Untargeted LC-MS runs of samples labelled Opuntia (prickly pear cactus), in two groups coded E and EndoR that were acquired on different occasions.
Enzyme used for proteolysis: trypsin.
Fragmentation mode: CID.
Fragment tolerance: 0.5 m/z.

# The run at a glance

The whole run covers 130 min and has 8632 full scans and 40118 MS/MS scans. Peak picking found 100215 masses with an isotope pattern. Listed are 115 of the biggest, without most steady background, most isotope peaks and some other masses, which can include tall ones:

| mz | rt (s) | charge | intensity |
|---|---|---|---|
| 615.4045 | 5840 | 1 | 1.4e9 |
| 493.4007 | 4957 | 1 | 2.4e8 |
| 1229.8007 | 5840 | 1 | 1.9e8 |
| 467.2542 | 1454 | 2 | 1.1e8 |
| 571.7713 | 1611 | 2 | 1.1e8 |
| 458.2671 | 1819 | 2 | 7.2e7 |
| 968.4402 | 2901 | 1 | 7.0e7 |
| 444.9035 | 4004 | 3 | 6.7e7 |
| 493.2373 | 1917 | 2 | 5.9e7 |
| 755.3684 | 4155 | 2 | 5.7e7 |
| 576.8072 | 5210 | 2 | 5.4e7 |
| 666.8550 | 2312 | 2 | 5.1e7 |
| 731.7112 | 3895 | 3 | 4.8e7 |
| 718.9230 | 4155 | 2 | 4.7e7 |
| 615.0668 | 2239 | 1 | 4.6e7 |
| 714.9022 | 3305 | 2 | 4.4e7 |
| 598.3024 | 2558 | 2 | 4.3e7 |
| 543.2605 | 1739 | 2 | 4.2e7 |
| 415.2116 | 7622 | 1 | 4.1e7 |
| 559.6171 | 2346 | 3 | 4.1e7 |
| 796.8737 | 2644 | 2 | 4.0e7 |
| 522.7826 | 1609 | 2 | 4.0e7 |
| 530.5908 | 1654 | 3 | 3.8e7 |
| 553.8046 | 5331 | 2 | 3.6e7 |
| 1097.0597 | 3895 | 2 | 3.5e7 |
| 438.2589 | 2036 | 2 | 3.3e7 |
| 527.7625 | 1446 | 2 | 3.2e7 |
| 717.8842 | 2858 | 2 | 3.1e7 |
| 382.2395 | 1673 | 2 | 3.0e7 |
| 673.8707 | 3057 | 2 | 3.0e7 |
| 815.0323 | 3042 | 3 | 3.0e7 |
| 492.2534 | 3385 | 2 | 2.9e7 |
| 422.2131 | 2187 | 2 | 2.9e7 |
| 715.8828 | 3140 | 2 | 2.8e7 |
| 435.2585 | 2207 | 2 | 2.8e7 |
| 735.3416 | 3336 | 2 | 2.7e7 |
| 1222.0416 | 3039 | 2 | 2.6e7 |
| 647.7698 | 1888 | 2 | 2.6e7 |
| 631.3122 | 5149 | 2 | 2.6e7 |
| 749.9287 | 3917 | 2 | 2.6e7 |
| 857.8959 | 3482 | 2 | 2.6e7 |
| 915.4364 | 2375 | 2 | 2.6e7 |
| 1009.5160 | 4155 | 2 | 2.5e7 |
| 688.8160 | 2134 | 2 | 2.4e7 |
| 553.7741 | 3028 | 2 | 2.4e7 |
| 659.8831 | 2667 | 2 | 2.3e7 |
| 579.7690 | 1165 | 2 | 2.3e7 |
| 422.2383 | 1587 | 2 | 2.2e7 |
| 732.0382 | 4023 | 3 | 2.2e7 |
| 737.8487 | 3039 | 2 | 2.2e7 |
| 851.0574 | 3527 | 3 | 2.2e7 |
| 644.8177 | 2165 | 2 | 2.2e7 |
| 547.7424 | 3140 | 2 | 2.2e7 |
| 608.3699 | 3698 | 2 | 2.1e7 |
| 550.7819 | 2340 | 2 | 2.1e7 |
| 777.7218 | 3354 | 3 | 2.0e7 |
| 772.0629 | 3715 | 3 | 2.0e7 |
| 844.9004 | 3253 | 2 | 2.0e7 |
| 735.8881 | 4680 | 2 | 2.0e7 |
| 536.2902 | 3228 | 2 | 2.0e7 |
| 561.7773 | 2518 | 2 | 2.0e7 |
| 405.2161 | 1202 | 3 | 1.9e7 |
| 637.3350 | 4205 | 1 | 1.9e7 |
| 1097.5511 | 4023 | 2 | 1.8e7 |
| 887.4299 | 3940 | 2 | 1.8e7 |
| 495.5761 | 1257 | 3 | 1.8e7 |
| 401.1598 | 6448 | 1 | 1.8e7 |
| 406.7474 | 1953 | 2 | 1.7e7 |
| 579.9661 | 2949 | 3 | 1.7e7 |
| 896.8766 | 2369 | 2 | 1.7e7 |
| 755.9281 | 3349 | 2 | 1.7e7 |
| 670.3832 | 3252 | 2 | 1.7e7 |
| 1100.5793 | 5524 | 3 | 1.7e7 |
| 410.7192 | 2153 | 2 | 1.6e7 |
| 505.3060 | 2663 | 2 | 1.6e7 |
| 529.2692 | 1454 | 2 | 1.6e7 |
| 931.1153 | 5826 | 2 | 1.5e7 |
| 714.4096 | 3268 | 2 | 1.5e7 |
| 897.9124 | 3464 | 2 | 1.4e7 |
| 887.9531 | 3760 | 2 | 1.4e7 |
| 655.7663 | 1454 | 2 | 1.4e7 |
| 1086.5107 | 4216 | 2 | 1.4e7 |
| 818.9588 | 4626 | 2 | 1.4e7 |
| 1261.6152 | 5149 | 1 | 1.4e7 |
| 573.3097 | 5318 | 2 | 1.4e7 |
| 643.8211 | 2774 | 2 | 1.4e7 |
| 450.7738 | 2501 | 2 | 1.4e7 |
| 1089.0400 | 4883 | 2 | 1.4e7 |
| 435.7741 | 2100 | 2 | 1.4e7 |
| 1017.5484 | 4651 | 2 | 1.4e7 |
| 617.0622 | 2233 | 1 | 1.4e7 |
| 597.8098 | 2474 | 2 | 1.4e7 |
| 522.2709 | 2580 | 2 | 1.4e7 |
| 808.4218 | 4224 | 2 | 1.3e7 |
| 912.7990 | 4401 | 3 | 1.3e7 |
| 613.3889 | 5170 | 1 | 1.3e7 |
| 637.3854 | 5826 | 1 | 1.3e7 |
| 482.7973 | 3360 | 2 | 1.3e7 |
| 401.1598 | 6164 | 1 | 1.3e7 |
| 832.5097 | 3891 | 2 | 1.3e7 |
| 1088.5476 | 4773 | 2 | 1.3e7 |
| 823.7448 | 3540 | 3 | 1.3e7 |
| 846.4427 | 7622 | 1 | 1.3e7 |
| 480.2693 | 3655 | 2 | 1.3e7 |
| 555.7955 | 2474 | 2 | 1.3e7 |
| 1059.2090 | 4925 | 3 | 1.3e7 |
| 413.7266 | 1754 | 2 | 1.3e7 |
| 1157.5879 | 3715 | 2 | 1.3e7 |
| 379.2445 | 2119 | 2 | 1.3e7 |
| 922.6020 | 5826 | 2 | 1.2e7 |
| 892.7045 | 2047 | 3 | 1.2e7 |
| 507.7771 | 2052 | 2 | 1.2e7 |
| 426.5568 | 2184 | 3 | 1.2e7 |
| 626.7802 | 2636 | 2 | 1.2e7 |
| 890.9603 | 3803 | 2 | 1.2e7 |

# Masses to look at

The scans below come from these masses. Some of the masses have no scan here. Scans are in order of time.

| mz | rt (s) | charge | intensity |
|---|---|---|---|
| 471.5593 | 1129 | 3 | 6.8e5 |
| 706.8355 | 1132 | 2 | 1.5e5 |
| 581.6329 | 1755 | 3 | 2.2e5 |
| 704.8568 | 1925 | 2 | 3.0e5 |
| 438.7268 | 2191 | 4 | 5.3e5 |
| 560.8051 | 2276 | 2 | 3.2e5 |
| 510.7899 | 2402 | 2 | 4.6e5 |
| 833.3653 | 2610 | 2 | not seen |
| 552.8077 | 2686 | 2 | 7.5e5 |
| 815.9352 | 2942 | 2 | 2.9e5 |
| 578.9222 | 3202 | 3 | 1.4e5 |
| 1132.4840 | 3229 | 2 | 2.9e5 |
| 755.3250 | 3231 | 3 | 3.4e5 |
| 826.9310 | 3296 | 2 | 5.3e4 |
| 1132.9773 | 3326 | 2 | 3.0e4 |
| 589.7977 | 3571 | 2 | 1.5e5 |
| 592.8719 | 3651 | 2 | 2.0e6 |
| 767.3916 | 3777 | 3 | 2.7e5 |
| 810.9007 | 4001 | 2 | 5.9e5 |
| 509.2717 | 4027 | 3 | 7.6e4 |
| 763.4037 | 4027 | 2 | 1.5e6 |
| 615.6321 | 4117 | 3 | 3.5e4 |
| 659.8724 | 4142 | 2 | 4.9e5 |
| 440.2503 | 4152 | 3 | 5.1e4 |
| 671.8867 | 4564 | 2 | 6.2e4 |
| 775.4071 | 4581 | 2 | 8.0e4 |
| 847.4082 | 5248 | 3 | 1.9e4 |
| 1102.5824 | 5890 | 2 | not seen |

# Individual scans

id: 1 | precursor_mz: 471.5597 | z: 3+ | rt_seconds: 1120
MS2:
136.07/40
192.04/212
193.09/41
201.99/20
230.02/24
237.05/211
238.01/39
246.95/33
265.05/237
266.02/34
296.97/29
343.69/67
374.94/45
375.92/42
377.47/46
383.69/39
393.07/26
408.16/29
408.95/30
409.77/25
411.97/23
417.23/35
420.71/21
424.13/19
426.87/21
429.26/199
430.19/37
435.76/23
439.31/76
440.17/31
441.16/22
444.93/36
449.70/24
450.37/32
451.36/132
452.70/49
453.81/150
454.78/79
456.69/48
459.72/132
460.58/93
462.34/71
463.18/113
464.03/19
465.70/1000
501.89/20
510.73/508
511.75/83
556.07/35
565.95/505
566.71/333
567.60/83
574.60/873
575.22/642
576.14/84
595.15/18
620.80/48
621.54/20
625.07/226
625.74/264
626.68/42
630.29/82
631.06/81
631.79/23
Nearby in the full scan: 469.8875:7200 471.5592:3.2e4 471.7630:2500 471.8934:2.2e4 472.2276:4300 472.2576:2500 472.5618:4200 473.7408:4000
Sequence: YTQYPC[+57.0215]NPNKK
Est. probability: 0.85
Fragment assignments:
429.26  y7^2
510.73  y8^2
574.60  y9^2
265.05  b2
393.07  b3
237.05  a2
625.07  b10-H2O^2 or y10^2
465.70  precursor-H2O^3

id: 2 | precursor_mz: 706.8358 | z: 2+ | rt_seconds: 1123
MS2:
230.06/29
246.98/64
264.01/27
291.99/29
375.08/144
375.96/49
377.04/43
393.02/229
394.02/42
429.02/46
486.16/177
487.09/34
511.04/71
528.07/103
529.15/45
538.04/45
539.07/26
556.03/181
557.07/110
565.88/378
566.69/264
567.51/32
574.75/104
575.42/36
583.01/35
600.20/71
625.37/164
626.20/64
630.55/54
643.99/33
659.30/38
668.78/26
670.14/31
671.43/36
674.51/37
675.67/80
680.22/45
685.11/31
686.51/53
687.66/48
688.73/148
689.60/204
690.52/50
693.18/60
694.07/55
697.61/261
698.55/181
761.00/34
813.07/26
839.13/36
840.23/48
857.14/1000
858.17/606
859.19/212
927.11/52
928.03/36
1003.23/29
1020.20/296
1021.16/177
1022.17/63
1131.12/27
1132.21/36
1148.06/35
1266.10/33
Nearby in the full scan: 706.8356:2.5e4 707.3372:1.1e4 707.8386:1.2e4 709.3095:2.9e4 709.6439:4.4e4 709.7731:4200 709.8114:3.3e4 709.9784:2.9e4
Same neutral mass as scan 1, at another charge and at about the same time. Recurring here: that scan's b3, y7^2 and y9^2.
Sequence: YTQYPC[+57.0215]NPNKK
Est. probability: 0.99
Fragment assignments:
486.16  y4
600.20  y5
857.14  y7
429.02  y7^2
1020.20  y8
574.75  y9^2
625.37  y10^2
393.02  b3
556.03  b4
813.07  b6
927.11  b7
840.23  y7-NH3
1003.23  y8-NH3
246.98  b2-H2O
375.08  b3-H2O
538.04  b4-H2O
528.07  a4
697.61  precursor-H2O^2
394.02  b3+i
487.09  y4+i
858.17  y7+i
928.03  b7+i
1021.16  y8+i

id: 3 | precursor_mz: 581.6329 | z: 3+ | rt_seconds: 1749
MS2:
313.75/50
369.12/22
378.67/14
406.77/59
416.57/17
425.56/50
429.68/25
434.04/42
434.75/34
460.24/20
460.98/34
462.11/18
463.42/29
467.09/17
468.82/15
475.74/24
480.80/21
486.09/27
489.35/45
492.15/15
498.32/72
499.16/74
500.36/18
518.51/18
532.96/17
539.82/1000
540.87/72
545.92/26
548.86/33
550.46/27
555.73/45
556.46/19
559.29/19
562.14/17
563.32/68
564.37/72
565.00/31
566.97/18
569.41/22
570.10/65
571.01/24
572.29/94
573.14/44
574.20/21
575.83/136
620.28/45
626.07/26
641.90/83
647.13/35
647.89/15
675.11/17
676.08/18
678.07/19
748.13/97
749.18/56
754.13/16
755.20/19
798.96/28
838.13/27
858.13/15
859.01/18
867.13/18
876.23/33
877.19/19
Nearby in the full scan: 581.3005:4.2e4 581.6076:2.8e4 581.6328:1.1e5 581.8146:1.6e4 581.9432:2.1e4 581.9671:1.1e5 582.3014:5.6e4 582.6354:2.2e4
Sequence: RKEPDQLQTADGWAK
Est. probability: 0.99
Fragment assignments:
460.98  y4
647.13  y6
748.13  y7
876.23  y8
626.07  b5
434.04  b7^2
641.90  b11^2
539.82  b9-H2O^2
749.18  y7+i
877.19  y8+i

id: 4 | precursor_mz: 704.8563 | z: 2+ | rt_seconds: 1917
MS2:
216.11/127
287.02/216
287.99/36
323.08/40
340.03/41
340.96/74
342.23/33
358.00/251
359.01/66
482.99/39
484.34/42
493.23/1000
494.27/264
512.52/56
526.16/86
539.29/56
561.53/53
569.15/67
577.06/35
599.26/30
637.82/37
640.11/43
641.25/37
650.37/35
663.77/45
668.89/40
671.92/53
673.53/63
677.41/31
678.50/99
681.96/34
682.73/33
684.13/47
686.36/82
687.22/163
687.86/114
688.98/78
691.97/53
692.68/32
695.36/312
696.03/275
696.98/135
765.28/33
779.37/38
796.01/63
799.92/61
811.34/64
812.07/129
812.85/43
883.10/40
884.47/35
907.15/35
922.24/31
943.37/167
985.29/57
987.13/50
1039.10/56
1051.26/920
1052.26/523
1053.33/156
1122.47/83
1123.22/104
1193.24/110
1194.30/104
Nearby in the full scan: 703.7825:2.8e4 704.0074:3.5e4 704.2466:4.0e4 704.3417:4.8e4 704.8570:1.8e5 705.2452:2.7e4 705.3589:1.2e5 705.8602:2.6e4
Sequence: SQAAPASVGASTFSK
Est. probability: 0.99
Fragment assignments:
569.15  y5
640.11  y6
1051.26  y11
1122.47  y12
216.11  b2
287.02  b3
358.00  b4
526.16  b6
340.03  b4-H2O
340.96  b4-NH3
695.36  precursor-H2O^2
359.01  b4+i
1052.26  y11+i

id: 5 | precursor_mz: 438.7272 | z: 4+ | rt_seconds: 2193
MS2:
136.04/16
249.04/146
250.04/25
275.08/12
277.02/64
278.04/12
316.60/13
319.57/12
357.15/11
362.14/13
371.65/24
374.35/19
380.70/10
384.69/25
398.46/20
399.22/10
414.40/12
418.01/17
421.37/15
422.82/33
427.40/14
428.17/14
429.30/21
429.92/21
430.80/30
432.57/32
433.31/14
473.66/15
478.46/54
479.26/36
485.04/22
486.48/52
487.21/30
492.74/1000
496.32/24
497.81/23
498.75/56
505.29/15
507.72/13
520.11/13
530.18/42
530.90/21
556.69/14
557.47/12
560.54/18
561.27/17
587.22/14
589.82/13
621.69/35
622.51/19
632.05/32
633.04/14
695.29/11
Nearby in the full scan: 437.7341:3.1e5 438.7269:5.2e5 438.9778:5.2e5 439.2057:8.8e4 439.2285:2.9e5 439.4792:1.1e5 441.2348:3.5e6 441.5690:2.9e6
Sequence: YIGPEHVPVQFGGHSK
Est. probability: 0.99
Fragment assignments:
485.04  y5
632.05  y6
492.74  y14^3
277.02  b2
249.04  a2
633.04  y6+i

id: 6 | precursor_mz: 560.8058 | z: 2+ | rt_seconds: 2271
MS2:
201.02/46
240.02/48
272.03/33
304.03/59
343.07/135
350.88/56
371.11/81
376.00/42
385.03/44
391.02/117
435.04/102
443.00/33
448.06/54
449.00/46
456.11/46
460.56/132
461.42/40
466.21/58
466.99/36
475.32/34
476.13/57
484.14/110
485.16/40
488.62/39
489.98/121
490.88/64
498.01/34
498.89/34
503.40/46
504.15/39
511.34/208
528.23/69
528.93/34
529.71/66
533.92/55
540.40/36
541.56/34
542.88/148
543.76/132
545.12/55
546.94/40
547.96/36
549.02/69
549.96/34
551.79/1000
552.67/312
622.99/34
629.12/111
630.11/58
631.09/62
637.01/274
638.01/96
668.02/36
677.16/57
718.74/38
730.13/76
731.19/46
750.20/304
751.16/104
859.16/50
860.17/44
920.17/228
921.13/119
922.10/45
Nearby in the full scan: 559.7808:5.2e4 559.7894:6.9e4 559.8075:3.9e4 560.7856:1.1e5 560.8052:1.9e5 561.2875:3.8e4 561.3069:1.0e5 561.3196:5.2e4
Sequence: VTGLIM[+15.9949]VSER
Est. probability: 0.99
Fragment assignments:
304.03  y2
391.02  y3
489.98  y4
637.01  y5
750.20  y6
920.17  y8
460.56  y8^2
511.34  y9^2
201.02  b2
371.11  b4
484.14  b5
631.09  b6
730.13  b7
240.02  b3-H2O
466.21  b5-H2O
343.07  a4
551.79  precursor-H2O^2
485.16  b5+i
638.01  y5+i
731.19  b7+i
751.16  y6+i
921.13  y8+i

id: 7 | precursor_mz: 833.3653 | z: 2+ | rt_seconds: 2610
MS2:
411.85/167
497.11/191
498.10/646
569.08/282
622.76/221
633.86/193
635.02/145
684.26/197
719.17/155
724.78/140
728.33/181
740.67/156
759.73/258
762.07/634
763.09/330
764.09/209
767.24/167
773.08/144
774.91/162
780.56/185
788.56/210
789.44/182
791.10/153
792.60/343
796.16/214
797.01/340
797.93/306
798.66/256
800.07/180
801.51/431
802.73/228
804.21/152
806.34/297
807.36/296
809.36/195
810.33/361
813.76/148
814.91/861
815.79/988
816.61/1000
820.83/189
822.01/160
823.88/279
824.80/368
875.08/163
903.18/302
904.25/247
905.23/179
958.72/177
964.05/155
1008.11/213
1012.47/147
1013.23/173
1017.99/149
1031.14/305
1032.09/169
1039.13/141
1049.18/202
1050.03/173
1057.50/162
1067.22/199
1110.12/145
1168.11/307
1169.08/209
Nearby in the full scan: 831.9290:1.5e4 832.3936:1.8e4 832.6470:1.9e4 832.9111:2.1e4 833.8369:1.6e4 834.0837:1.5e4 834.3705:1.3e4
Sequence: unidentified

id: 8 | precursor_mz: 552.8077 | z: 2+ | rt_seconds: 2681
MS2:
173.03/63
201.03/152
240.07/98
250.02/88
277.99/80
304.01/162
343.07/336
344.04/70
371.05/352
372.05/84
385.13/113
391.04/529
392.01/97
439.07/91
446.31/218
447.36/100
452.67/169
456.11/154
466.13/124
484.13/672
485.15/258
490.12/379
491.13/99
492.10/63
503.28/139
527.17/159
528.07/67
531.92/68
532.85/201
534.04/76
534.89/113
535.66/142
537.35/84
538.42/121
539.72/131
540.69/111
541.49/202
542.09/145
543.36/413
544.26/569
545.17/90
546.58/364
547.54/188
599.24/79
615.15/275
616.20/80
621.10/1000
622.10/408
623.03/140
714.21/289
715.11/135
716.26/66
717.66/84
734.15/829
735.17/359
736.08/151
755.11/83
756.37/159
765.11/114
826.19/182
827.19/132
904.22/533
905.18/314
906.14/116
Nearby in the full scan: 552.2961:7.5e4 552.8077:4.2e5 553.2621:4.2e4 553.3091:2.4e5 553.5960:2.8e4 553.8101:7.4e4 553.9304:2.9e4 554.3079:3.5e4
Compared with scan 6, this peptide measures about 16.00 Da lighter. The peaks in common include scan 6's b2, b4, b5, y2, y3 and y4. Shifted by that mass: that scan's b6 to 615.15, b7 to 714.21, y5 to 621.10, y6 to 734.15, y8 to 904.22.
Sequence: VTGLIMVSER
Est. probability: 0.99
Fragment assignments:
304.01  y2
391.04  y3
490.12  y4
621.10  y5
734.15  y6
904.22  y8
452.67  y8^2
503.28  y9^2
201.03  b2
371.05  b4
484.13  b5
615.15  b6
714.21  b7
466.13  b5-H2O
173.03  a2
343.07  a4
456.11  a5
543.36  precursor-H2O^2
372.05  b4+i
392.01  y3+i
485.15  b5+i
491.13  y4+i
616.20  b6+i
622.10  y5+i
715.11  b7+i
735.17  y6+i
905.18  y8+i

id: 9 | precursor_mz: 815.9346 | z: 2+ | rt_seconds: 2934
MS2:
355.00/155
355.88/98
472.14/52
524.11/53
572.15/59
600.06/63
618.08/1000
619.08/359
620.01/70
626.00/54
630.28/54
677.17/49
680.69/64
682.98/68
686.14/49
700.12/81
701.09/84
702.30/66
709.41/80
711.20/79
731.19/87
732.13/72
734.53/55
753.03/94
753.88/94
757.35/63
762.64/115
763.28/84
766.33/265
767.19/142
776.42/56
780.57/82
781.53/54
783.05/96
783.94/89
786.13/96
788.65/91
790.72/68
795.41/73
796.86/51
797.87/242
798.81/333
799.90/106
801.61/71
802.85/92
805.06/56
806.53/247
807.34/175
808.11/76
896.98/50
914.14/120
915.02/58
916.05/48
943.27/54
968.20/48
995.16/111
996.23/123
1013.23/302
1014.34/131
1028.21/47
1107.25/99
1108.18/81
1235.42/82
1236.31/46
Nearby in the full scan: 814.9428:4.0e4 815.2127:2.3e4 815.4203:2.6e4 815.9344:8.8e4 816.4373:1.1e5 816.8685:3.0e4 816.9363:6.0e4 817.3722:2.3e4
Sequence: VPAQQFQTIPTC[+57.0215]IK
Est. probability: 0.90
Fragment assignments:
618.08  y5
731.19  y6
1107.25  y9
1235.42  y10
766.33  y13^2
524.11  b5
1013.23  b9
600.06  y5-H2O
943.27  y8-NH3
995.16  b9-H2O
996.23  b9-NH3
806.53  precursor-H2O^2
619.08  y5+i
1014.34  b9+i
1108.18  y9+i
1236.31  y10+i

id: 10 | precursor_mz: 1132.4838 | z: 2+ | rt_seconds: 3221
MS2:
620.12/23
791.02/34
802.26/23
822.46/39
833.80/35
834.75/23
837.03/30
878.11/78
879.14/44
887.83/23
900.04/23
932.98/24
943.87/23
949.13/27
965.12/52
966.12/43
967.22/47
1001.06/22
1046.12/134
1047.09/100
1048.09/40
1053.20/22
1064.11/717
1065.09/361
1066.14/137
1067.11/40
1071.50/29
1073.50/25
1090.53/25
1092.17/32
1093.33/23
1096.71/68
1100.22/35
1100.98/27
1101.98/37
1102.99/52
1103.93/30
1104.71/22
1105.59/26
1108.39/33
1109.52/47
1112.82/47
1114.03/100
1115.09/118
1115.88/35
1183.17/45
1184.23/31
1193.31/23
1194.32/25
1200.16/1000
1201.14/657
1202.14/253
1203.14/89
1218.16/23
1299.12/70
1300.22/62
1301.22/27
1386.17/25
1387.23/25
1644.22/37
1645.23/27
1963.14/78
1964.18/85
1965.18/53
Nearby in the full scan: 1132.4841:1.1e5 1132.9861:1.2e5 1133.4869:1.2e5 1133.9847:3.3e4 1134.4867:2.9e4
Sequence: DFDIEGC[+57.0215]QVPGPASC[+57.0215]NSEPGK
Est. probability: 0.99
Fragment assignments:
791.02  y7
878.11  y8
949.13  y9
1200.16  y12
943.87  y18^2
620.12  b5
837.03  b7
965.12  b8
1064.11  b9
1218.16  b11
1386.17  b13
1183.17  y12-NH3
1046.12  y10 or b9-H2O
879.14  y8+i
1065.09  b9+i
1184.23  y12-NH3+i
1201.14  y12+i
1387.23  b13+i

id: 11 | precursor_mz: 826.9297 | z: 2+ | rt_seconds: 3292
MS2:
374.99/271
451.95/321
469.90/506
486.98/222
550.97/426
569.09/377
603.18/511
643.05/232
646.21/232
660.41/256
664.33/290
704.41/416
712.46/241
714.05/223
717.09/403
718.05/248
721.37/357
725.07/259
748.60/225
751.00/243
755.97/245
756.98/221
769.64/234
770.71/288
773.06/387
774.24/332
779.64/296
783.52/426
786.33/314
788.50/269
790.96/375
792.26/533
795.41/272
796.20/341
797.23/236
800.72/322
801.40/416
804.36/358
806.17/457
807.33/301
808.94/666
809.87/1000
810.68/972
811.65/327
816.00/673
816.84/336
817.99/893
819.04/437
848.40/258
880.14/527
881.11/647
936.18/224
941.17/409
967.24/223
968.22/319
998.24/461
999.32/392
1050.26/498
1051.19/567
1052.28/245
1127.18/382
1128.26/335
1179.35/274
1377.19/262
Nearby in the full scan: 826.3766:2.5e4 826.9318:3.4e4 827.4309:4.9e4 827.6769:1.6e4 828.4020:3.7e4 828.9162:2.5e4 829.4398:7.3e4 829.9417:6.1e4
Sequence: VFVQEGIYDQVVEK
Est. probability: 0.99
Fragment assignments:
374.99  y3
717.09  y6
880.14  y7
1050.26  y9
603.18  b5
773.06  b7
936.18  b8
1051.19  b9
643.05  b6-NH3
1179.35  y10 or b10
817.99  precursor-H2O^2
1052.28  b9+i

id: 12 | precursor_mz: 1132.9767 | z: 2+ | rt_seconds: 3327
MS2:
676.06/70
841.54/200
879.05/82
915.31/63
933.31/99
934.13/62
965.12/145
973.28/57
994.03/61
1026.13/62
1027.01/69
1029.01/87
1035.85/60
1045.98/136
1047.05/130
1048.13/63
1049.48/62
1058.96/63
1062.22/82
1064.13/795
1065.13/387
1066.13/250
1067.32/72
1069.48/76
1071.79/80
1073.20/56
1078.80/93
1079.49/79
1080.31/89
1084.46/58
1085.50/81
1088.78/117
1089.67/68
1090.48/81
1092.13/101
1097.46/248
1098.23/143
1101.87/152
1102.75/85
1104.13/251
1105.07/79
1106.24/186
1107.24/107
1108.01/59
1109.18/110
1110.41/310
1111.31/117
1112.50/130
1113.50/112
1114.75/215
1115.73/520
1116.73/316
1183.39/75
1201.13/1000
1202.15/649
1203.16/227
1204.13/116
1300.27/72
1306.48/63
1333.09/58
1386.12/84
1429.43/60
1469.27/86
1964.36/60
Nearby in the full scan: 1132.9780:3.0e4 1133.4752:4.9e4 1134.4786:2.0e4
Against scan 10, this peptide measures about 0.99 Da heavier. Shared peaks include scan 10's b8, b9 and b13.
Sequence: DFDIEGC[+57.0215]QVPGPASC[+57.0215]N[+0.9840]SEPGK
Est. probability: 0.65
Fragment assignments:
879.05  y8
1104.13  y11
1201.13  y12
1300.27  y13
965.12  b8
1064.13  b9
1386.12  b13
1964.36  b18
1183.39  y12-H2O
1045.98  b9-H2O
1065.13  b9+i
1105.07  y11+i
1202.15  y12+i

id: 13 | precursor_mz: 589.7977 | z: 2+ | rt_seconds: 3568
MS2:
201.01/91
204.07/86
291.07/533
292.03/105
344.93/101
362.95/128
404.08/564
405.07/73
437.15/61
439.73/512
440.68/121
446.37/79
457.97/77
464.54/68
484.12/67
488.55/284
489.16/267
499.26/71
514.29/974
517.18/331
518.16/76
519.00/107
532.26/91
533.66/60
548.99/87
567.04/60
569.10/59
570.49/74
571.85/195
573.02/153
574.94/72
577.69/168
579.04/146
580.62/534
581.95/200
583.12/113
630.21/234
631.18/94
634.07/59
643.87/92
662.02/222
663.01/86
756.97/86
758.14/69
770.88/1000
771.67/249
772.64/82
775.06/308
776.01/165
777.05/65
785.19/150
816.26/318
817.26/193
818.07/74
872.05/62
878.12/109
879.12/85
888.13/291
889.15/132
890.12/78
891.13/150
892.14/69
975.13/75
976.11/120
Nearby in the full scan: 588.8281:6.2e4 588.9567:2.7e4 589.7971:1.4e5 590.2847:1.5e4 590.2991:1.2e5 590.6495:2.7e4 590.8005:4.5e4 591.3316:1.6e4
Sequence: DSC[+57.0215]WLIISGK
Est. probability: 0.99
Fragment assignments:
204.07  y2
291.07  y3
404.08  y4
517.18  y5
630.21  y6
816.26  y7
488.55  y8^2
532.26  y9^2
362.95  b3
548.99  b4
662.02  b5
775.06  b6
888.13  b7
975.13  b8
499.26  y5-H2O
344.93  b3-H2O
634.07  a5
580.62  precursor-H2O^2
405.07  y4+i
518.16  y5+i
631.18  y6+i
663.01  b5+i
776.01  b6+i
817.26  y7+i
889.15  b7+i

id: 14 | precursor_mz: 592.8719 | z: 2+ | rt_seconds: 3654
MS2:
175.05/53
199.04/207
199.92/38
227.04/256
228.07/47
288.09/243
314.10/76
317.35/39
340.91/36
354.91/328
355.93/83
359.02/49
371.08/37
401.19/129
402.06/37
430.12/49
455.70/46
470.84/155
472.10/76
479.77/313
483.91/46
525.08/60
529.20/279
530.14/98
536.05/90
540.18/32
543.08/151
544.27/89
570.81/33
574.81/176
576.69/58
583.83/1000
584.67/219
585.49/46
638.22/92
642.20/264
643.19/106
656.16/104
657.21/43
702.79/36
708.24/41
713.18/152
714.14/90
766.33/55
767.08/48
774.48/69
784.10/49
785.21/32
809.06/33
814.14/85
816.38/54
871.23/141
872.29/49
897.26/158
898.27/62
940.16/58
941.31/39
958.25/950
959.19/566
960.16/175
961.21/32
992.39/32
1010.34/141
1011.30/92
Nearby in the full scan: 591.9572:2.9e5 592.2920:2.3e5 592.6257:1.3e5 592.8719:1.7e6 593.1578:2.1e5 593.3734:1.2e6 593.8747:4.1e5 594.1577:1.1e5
Sequence: LISGTALQLLR
Est. probability: 0.99
Fragment assignments:
175.05  y1
288.09  y2
401.19  y3
529.20  y4
642.20  y5
713.18  y6
814.14  y7
871.23  y8
958.25  y9
479.77  y9^2
536.05  y10^2
227.04  b2
314.10  b3
371.08  b4
472.10  b5
543.08  b6
656.16  b7
784.10  b8
897.26  b9
1010.34  b10
525.08  b6-H2O
638.22  b7-H2O
766.33  b8-H2O
992.39  b10-H2O
199.04  a2
583.83  precursor-H2O^2
402.06  y3+i
530.14  y4+i
643.19  y5+i
657.21  b7+i
714.14  y6+i
785.21  b8+i
872.29  y8+i
898.27  b9+i
959.19  y9+i
1011.30  b10+i

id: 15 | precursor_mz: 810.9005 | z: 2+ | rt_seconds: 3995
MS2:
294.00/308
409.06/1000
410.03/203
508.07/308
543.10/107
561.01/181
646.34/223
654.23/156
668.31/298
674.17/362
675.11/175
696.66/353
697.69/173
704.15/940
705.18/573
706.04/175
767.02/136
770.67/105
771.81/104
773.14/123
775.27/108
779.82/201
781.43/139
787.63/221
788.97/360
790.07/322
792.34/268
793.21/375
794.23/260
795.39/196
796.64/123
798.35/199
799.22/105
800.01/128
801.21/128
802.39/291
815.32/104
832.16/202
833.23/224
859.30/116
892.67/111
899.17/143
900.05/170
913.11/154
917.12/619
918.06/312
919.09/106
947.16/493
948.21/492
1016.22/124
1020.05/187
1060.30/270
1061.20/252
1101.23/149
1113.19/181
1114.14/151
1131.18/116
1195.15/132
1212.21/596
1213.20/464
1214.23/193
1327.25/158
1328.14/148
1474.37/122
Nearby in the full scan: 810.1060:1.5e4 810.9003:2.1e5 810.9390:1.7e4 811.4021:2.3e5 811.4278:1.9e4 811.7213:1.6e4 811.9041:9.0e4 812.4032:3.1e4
Sequence: DLTC[+57.0215]ALDQPVVDFK
Est. probability: 0.99
Fragment assignments:
294.00  y2
409.06  y3
508.07  y4
704.15  y6
832.16  y7
947.16  y8
1060.30  y9
1131.18  y10
646.34  y11^2
696.66  y12^2
561.01  b5
674.17  b6
788.97  b7
917.12  b8
1113.19  b10
1212.21  b11
1327.25  b12
1474.37  b13
543.10  b5-H2O
899.17  b8-H2O
900.05  b8-NH3
410.03  y3+i
675.11  b6+i
918.06  b8+i
1114.14  b10+i
1213.20  b11+i
1328.14  b12+i

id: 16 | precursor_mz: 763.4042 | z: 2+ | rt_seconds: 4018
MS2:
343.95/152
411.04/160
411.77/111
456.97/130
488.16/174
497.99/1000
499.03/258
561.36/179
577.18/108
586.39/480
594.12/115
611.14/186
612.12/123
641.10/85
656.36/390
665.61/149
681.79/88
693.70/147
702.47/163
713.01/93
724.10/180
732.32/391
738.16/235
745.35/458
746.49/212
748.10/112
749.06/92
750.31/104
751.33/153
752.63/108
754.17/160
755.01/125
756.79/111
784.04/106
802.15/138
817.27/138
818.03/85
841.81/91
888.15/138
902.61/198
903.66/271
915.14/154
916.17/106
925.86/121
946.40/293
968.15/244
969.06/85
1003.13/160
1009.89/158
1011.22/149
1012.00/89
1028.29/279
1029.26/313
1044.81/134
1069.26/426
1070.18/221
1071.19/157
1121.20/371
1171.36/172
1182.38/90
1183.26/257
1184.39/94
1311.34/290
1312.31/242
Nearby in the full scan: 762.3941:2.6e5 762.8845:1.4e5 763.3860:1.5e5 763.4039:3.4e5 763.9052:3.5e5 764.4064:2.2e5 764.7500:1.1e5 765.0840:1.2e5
Sequence: TLEITDEILSTYK
Est. probability: 0.99
Fragment assignments:
411.04  y3
497.99  y4
611.14  y5
724.10  y6
968.15  y8
1069.26  y9
1182.38  y10
1311.34  y11
656.36  y11^2
343.95  b3
456.97  b4
802.15  b7
915.14  b8
1028.29  b9
594.12  y5-NH3
784.04  b7-H2O
754.17  precursor-H2O^2
499.03  y4+i
916.17  b8+i
969.06  y8+i
1070.18  y9+i
1312.31  y11+i

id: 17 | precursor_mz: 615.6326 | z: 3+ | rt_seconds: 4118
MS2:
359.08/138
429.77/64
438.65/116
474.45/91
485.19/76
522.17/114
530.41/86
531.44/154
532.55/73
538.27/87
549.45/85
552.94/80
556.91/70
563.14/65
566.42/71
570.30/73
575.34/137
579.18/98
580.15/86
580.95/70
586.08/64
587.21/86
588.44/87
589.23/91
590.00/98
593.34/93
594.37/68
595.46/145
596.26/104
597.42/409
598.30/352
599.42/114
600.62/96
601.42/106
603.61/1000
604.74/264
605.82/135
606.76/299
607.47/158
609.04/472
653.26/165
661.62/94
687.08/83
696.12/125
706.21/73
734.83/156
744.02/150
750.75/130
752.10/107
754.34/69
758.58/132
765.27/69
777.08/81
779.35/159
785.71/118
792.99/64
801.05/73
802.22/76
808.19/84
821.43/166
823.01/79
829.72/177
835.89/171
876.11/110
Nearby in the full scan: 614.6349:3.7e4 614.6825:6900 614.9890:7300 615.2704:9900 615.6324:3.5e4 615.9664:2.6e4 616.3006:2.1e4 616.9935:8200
Sequence: QYVWEAVADSSSYAIR
Est. probability: 0.90
Fragment assignments:
359.08  y3
522.17  y4
609.04  y5
696.12  y6
485.19  y9^2
570.30  y11^2
706.21  b5
876.11  b7
575.34  b10^2
779.35  b14^2
835.89  b15^2
765.27  y7-H2O
777.08  b6 or y14^2

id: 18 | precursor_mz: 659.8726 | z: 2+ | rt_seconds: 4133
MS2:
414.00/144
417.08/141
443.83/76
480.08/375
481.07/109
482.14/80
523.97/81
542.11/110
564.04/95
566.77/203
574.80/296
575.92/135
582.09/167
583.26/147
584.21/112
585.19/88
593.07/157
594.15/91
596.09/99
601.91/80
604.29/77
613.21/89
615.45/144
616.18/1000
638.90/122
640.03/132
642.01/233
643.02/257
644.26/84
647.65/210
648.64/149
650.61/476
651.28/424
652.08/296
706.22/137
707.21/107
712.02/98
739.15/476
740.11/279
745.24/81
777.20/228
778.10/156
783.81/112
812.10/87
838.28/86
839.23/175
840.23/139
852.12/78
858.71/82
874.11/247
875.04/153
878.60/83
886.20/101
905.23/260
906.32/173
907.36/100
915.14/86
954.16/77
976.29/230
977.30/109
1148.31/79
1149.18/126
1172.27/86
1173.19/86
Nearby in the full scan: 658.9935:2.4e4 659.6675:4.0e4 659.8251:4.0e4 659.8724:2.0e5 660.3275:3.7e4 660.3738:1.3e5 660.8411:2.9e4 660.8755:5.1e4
Sequence: VAATAQALLDAFK
Est. probability: 0.99
Fragment assignments:
480.08  y4
593.07  y5
706.22  y6
777.20  y7
905.23  y8
976.29  y9
1148.31  y11
574.80  y11^2
414.00  b5
542.11  b6
613.21  b7
839.23  b9
954.16  b10
523.97  b6-H2O
596.09  b7-NH3
650.61  precursor-H2O^2
481.07  y4+i
906.32  y8+i
977.30  y9+i

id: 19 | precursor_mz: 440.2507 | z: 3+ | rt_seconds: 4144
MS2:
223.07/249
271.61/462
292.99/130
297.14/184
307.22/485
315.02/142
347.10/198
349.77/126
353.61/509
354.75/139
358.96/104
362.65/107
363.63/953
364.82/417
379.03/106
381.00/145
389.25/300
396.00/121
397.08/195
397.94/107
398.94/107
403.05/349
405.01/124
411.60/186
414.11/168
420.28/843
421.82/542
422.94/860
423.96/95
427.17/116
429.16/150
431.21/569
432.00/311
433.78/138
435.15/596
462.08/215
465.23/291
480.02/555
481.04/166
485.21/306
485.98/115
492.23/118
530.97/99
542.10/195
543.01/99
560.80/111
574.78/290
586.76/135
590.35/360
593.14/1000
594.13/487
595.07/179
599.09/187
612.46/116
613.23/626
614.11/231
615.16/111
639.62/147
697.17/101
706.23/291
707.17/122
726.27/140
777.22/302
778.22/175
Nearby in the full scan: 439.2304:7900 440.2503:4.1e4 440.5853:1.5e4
The same neutral mass as scan 18, in a different charge state and at about the same time. Recurring here: that scan's b5, b6, b7, y4, y5, y6, y7 and y11^2.
Sequence: VAATAQALLDAFK
Est. probability: 0.99
Fragment assignments:
480.02  y4
593.14  y5
297.14  y5^2
706.23  y6
353.61  y6^2
777.22  y7
389.25  y7^2
574.78  y11^2
414.11  b5
542.10  b6
271.61  b6^2
613.23  b7
307.22  b7^2
726.27  b8
363.63  b8^2
420.28  b9^2
586.76  b12^2
462.08  y4-H2O
396.00  b5-H2O
315.02  a4
481.04  y4+i
594.13  y5+i
614.11  b7+i
707.17  y6+i
778.22  y7+i

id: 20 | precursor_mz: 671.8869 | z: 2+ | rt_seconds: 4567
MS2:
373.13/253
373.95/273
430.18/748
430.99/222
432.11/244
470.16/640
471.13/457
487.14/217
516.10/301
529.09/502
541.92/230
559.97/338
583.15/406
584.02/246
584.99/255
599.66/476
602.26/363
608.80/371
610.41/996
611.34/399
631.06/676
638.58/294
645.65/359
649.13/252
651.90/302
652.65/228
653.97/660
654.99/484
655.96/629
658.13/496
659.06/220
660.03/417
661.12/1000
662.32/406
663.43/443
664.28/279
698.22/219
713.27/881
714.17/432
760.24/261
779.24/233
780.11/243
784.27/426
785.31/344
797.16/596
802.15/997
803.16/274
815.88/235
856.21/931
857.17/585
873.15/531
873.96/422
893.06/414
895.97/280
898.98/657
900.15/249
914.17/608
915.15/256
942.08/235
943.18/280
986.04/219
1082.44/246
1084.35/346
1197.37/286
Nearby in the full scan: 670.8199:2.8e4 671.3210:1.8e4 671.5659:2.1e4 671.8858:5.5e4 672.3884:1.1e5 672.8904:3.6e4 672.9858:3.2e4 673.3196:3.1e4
Sequence: MELIDSALPLLK
Est. probability: 0.99
Fragment assignments:
373.13  y3
470.16  y4
583.15  y5
653.97  y6
856.21  y8
1082.44  y10
541.92  y10^2
373.95  b3
487.14  b4
760.24  b7
873.15  b8
857.17  y8+i

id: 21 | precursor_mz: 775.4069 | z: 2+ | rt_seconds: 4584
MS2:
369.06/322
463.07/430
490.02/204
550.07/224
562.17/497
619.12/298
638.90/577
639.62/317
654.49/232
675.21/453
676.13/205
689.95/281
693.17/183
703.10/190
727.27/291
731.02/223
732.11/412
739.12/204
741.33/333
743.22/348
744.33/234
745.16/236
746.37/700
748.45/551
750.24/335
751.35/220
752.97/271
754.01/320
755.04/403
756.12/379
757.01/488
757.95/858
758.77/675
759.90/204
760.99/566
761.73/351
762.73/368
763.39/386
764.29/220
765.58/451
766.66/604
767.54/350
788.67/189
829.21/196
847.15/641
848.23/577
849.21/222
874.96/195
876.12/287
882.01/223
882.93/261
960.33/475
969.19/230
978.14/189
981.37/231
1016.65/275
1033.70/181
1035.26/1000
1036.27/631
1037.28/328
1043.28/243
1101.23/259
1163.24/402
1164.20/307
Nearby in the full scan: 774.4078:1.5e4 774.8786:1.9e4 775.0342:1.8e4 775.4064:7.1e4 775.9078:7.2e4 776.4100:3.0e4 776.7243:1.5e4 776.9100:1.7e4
Sequence: WSLQGMTALVTGGTK
Est. probability: 0.99
Fragment assignments:
463.07  y5
562.17  y6
675.21  y7
746.37  y8
847.15  y9
978.14  y10
1035.26  y11
1163.24  y12
638.90  y13^2
703.10  b6
829.21  y9-H2O
369.06  b3-H2O
766.66  precursor-H2O^2
676.13  y7+i
1036.27  y11+i
1164.20  y12+i

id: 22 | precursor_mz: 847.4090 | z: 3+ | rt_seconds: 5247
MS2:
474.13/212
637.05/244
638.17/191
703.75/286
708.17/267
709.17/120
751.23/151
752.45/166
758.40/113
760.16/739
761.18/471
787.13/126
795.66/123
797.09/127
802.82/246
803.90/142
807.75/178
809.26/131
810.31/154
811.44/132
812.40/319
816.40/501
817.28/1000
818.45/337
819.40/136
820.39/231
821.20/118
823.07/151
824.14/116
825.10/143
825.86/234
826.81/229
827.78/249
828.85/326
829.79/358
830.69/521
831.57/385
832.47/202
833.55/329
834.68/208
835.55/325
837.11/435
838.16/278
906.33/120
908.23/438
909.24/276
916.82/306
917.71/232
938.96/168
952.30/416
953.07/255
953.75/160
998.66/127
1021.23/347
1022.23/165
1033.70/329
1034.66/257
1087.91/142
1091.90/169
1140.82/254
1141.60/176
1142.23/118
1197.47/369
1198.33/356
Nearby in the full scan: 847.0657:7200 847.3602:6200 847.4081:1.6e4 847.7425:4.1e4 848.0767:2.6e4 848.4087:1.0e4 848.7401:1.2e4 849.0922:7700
Sequence: MIHN[+0.9840]GIEYGDM[+15.9949]QLIAEAYDVLK
Est. probability: 0.55
Not ruled out: M[+15.9949]IHN[+0.9840]GIEYGDMQLIAEAYDVLK, probability 0.35
Fragment assignments, taking the likeliest candidate:
474.13  y4
637.05  y5
708.17  y6
837.11  y7
908.23  y8
1021.23  y9
703.75  b12^2
760.16  b13^2
817.28  b14^2
916.82  b16^2
952.30  b17^2
1033.70  b18^2
1140.82  b20^2
1197.47  b21^2
751.23  b13-H2O^2
807.75  b14-H2O^2
709.17  y6+i
838.16  y7+i
909.24  y8+i

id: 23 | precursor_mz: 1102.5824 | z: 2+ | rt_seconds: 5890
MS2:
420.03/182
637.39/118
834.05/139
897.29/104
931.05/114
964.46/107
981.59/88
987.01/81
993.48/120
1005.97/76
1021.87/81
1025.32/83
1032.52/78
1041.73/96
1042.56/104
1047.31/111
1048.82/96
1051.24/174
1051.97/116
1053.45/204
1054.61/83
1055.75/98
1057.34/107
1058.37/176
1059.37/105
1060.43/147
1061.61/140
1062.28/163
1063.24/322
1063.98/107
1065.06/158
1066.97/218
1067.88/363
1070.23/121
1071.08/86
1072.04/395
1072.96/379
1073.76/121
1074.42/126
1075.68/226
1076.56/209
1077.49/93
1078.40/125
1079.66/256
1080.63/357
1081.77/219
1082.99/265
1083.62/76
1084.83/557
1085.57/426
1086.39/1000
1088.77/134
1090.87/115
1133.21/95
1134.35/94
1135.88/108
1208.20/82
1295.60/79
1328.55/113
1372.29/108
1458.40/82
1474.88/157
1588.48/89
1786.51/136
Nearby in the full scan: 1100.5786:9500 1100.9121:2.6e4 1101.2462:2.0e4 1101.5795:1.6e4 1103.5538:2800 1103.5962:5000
Sequence: no peptide assigned

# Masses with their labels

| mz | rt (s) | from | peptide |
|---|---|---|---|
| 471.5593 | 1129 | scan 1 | YTQYPC[+57.0215]NPNKK |
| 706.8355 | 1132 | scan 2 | YTQYPC[+57.0215]NPNKK |
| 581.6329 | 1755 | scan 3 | RKEPDQLQTADGWAK |
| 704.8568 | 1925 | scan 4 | SQAAPASVGASTFSK |
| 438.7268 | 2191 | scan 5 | YIGPEHVPVQFGGHSK |
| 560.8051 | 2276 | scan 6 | VTGLIM[+15.9949]VSER |
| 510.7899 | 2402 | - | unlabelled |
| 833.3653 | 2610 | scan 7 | unlabelled |
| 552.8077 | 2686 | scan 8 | VTGLIMVSER |
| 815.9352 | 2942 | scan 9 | VPAQQFQTIPTC[+57.0215]IK |
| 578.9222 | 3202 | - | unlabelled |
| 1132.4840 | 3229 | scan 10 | DFDIEGC[+57.0215]QVPGPASC[+57.0215]NSEPGK |
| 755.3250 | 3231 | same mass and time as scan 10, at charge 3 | DFDIEGC[+57.0215]QVPGPASC[+57.0215]NSEPGK |
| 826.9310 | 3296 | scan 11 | VFVQEGIYDQVVEK |
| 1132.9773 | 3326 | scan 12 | DFDIEGC[+57.0215]QVPGPASC[+57.0215]N[+0.9840]SEPGK (uncertain) |
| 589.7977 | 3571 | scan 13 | DSC[+57.0215]WLIISGK |
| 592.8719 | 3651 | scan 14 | LISGTALQLLR |
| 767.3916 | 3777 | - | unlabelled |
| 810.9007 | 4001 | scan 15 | DLTC[+57.0215]ALDQPVVDFK |
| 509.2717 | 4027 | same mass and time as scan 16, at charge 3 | TLEITDEILSTYK |
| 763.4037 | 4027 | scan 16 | TLEITDEILSTYK |
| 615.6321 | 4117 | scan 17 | QYVWEAVADSSSYAIR |
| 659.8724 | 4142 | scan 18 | VAATAQALLDAFK |
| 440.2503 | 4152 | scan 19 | VAATAQALLDAFK |
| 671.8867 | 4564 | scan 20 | MELIDSALPLLK |
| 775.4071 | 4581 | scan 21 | WSLQGMTALVTGGTK |
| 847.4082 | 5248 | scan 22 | MIHN[+0.9840]GIEYGDM[+15.9949]QLIAEAYDVLK (site uncertain) |
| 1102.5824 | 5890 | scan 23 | unlabelled |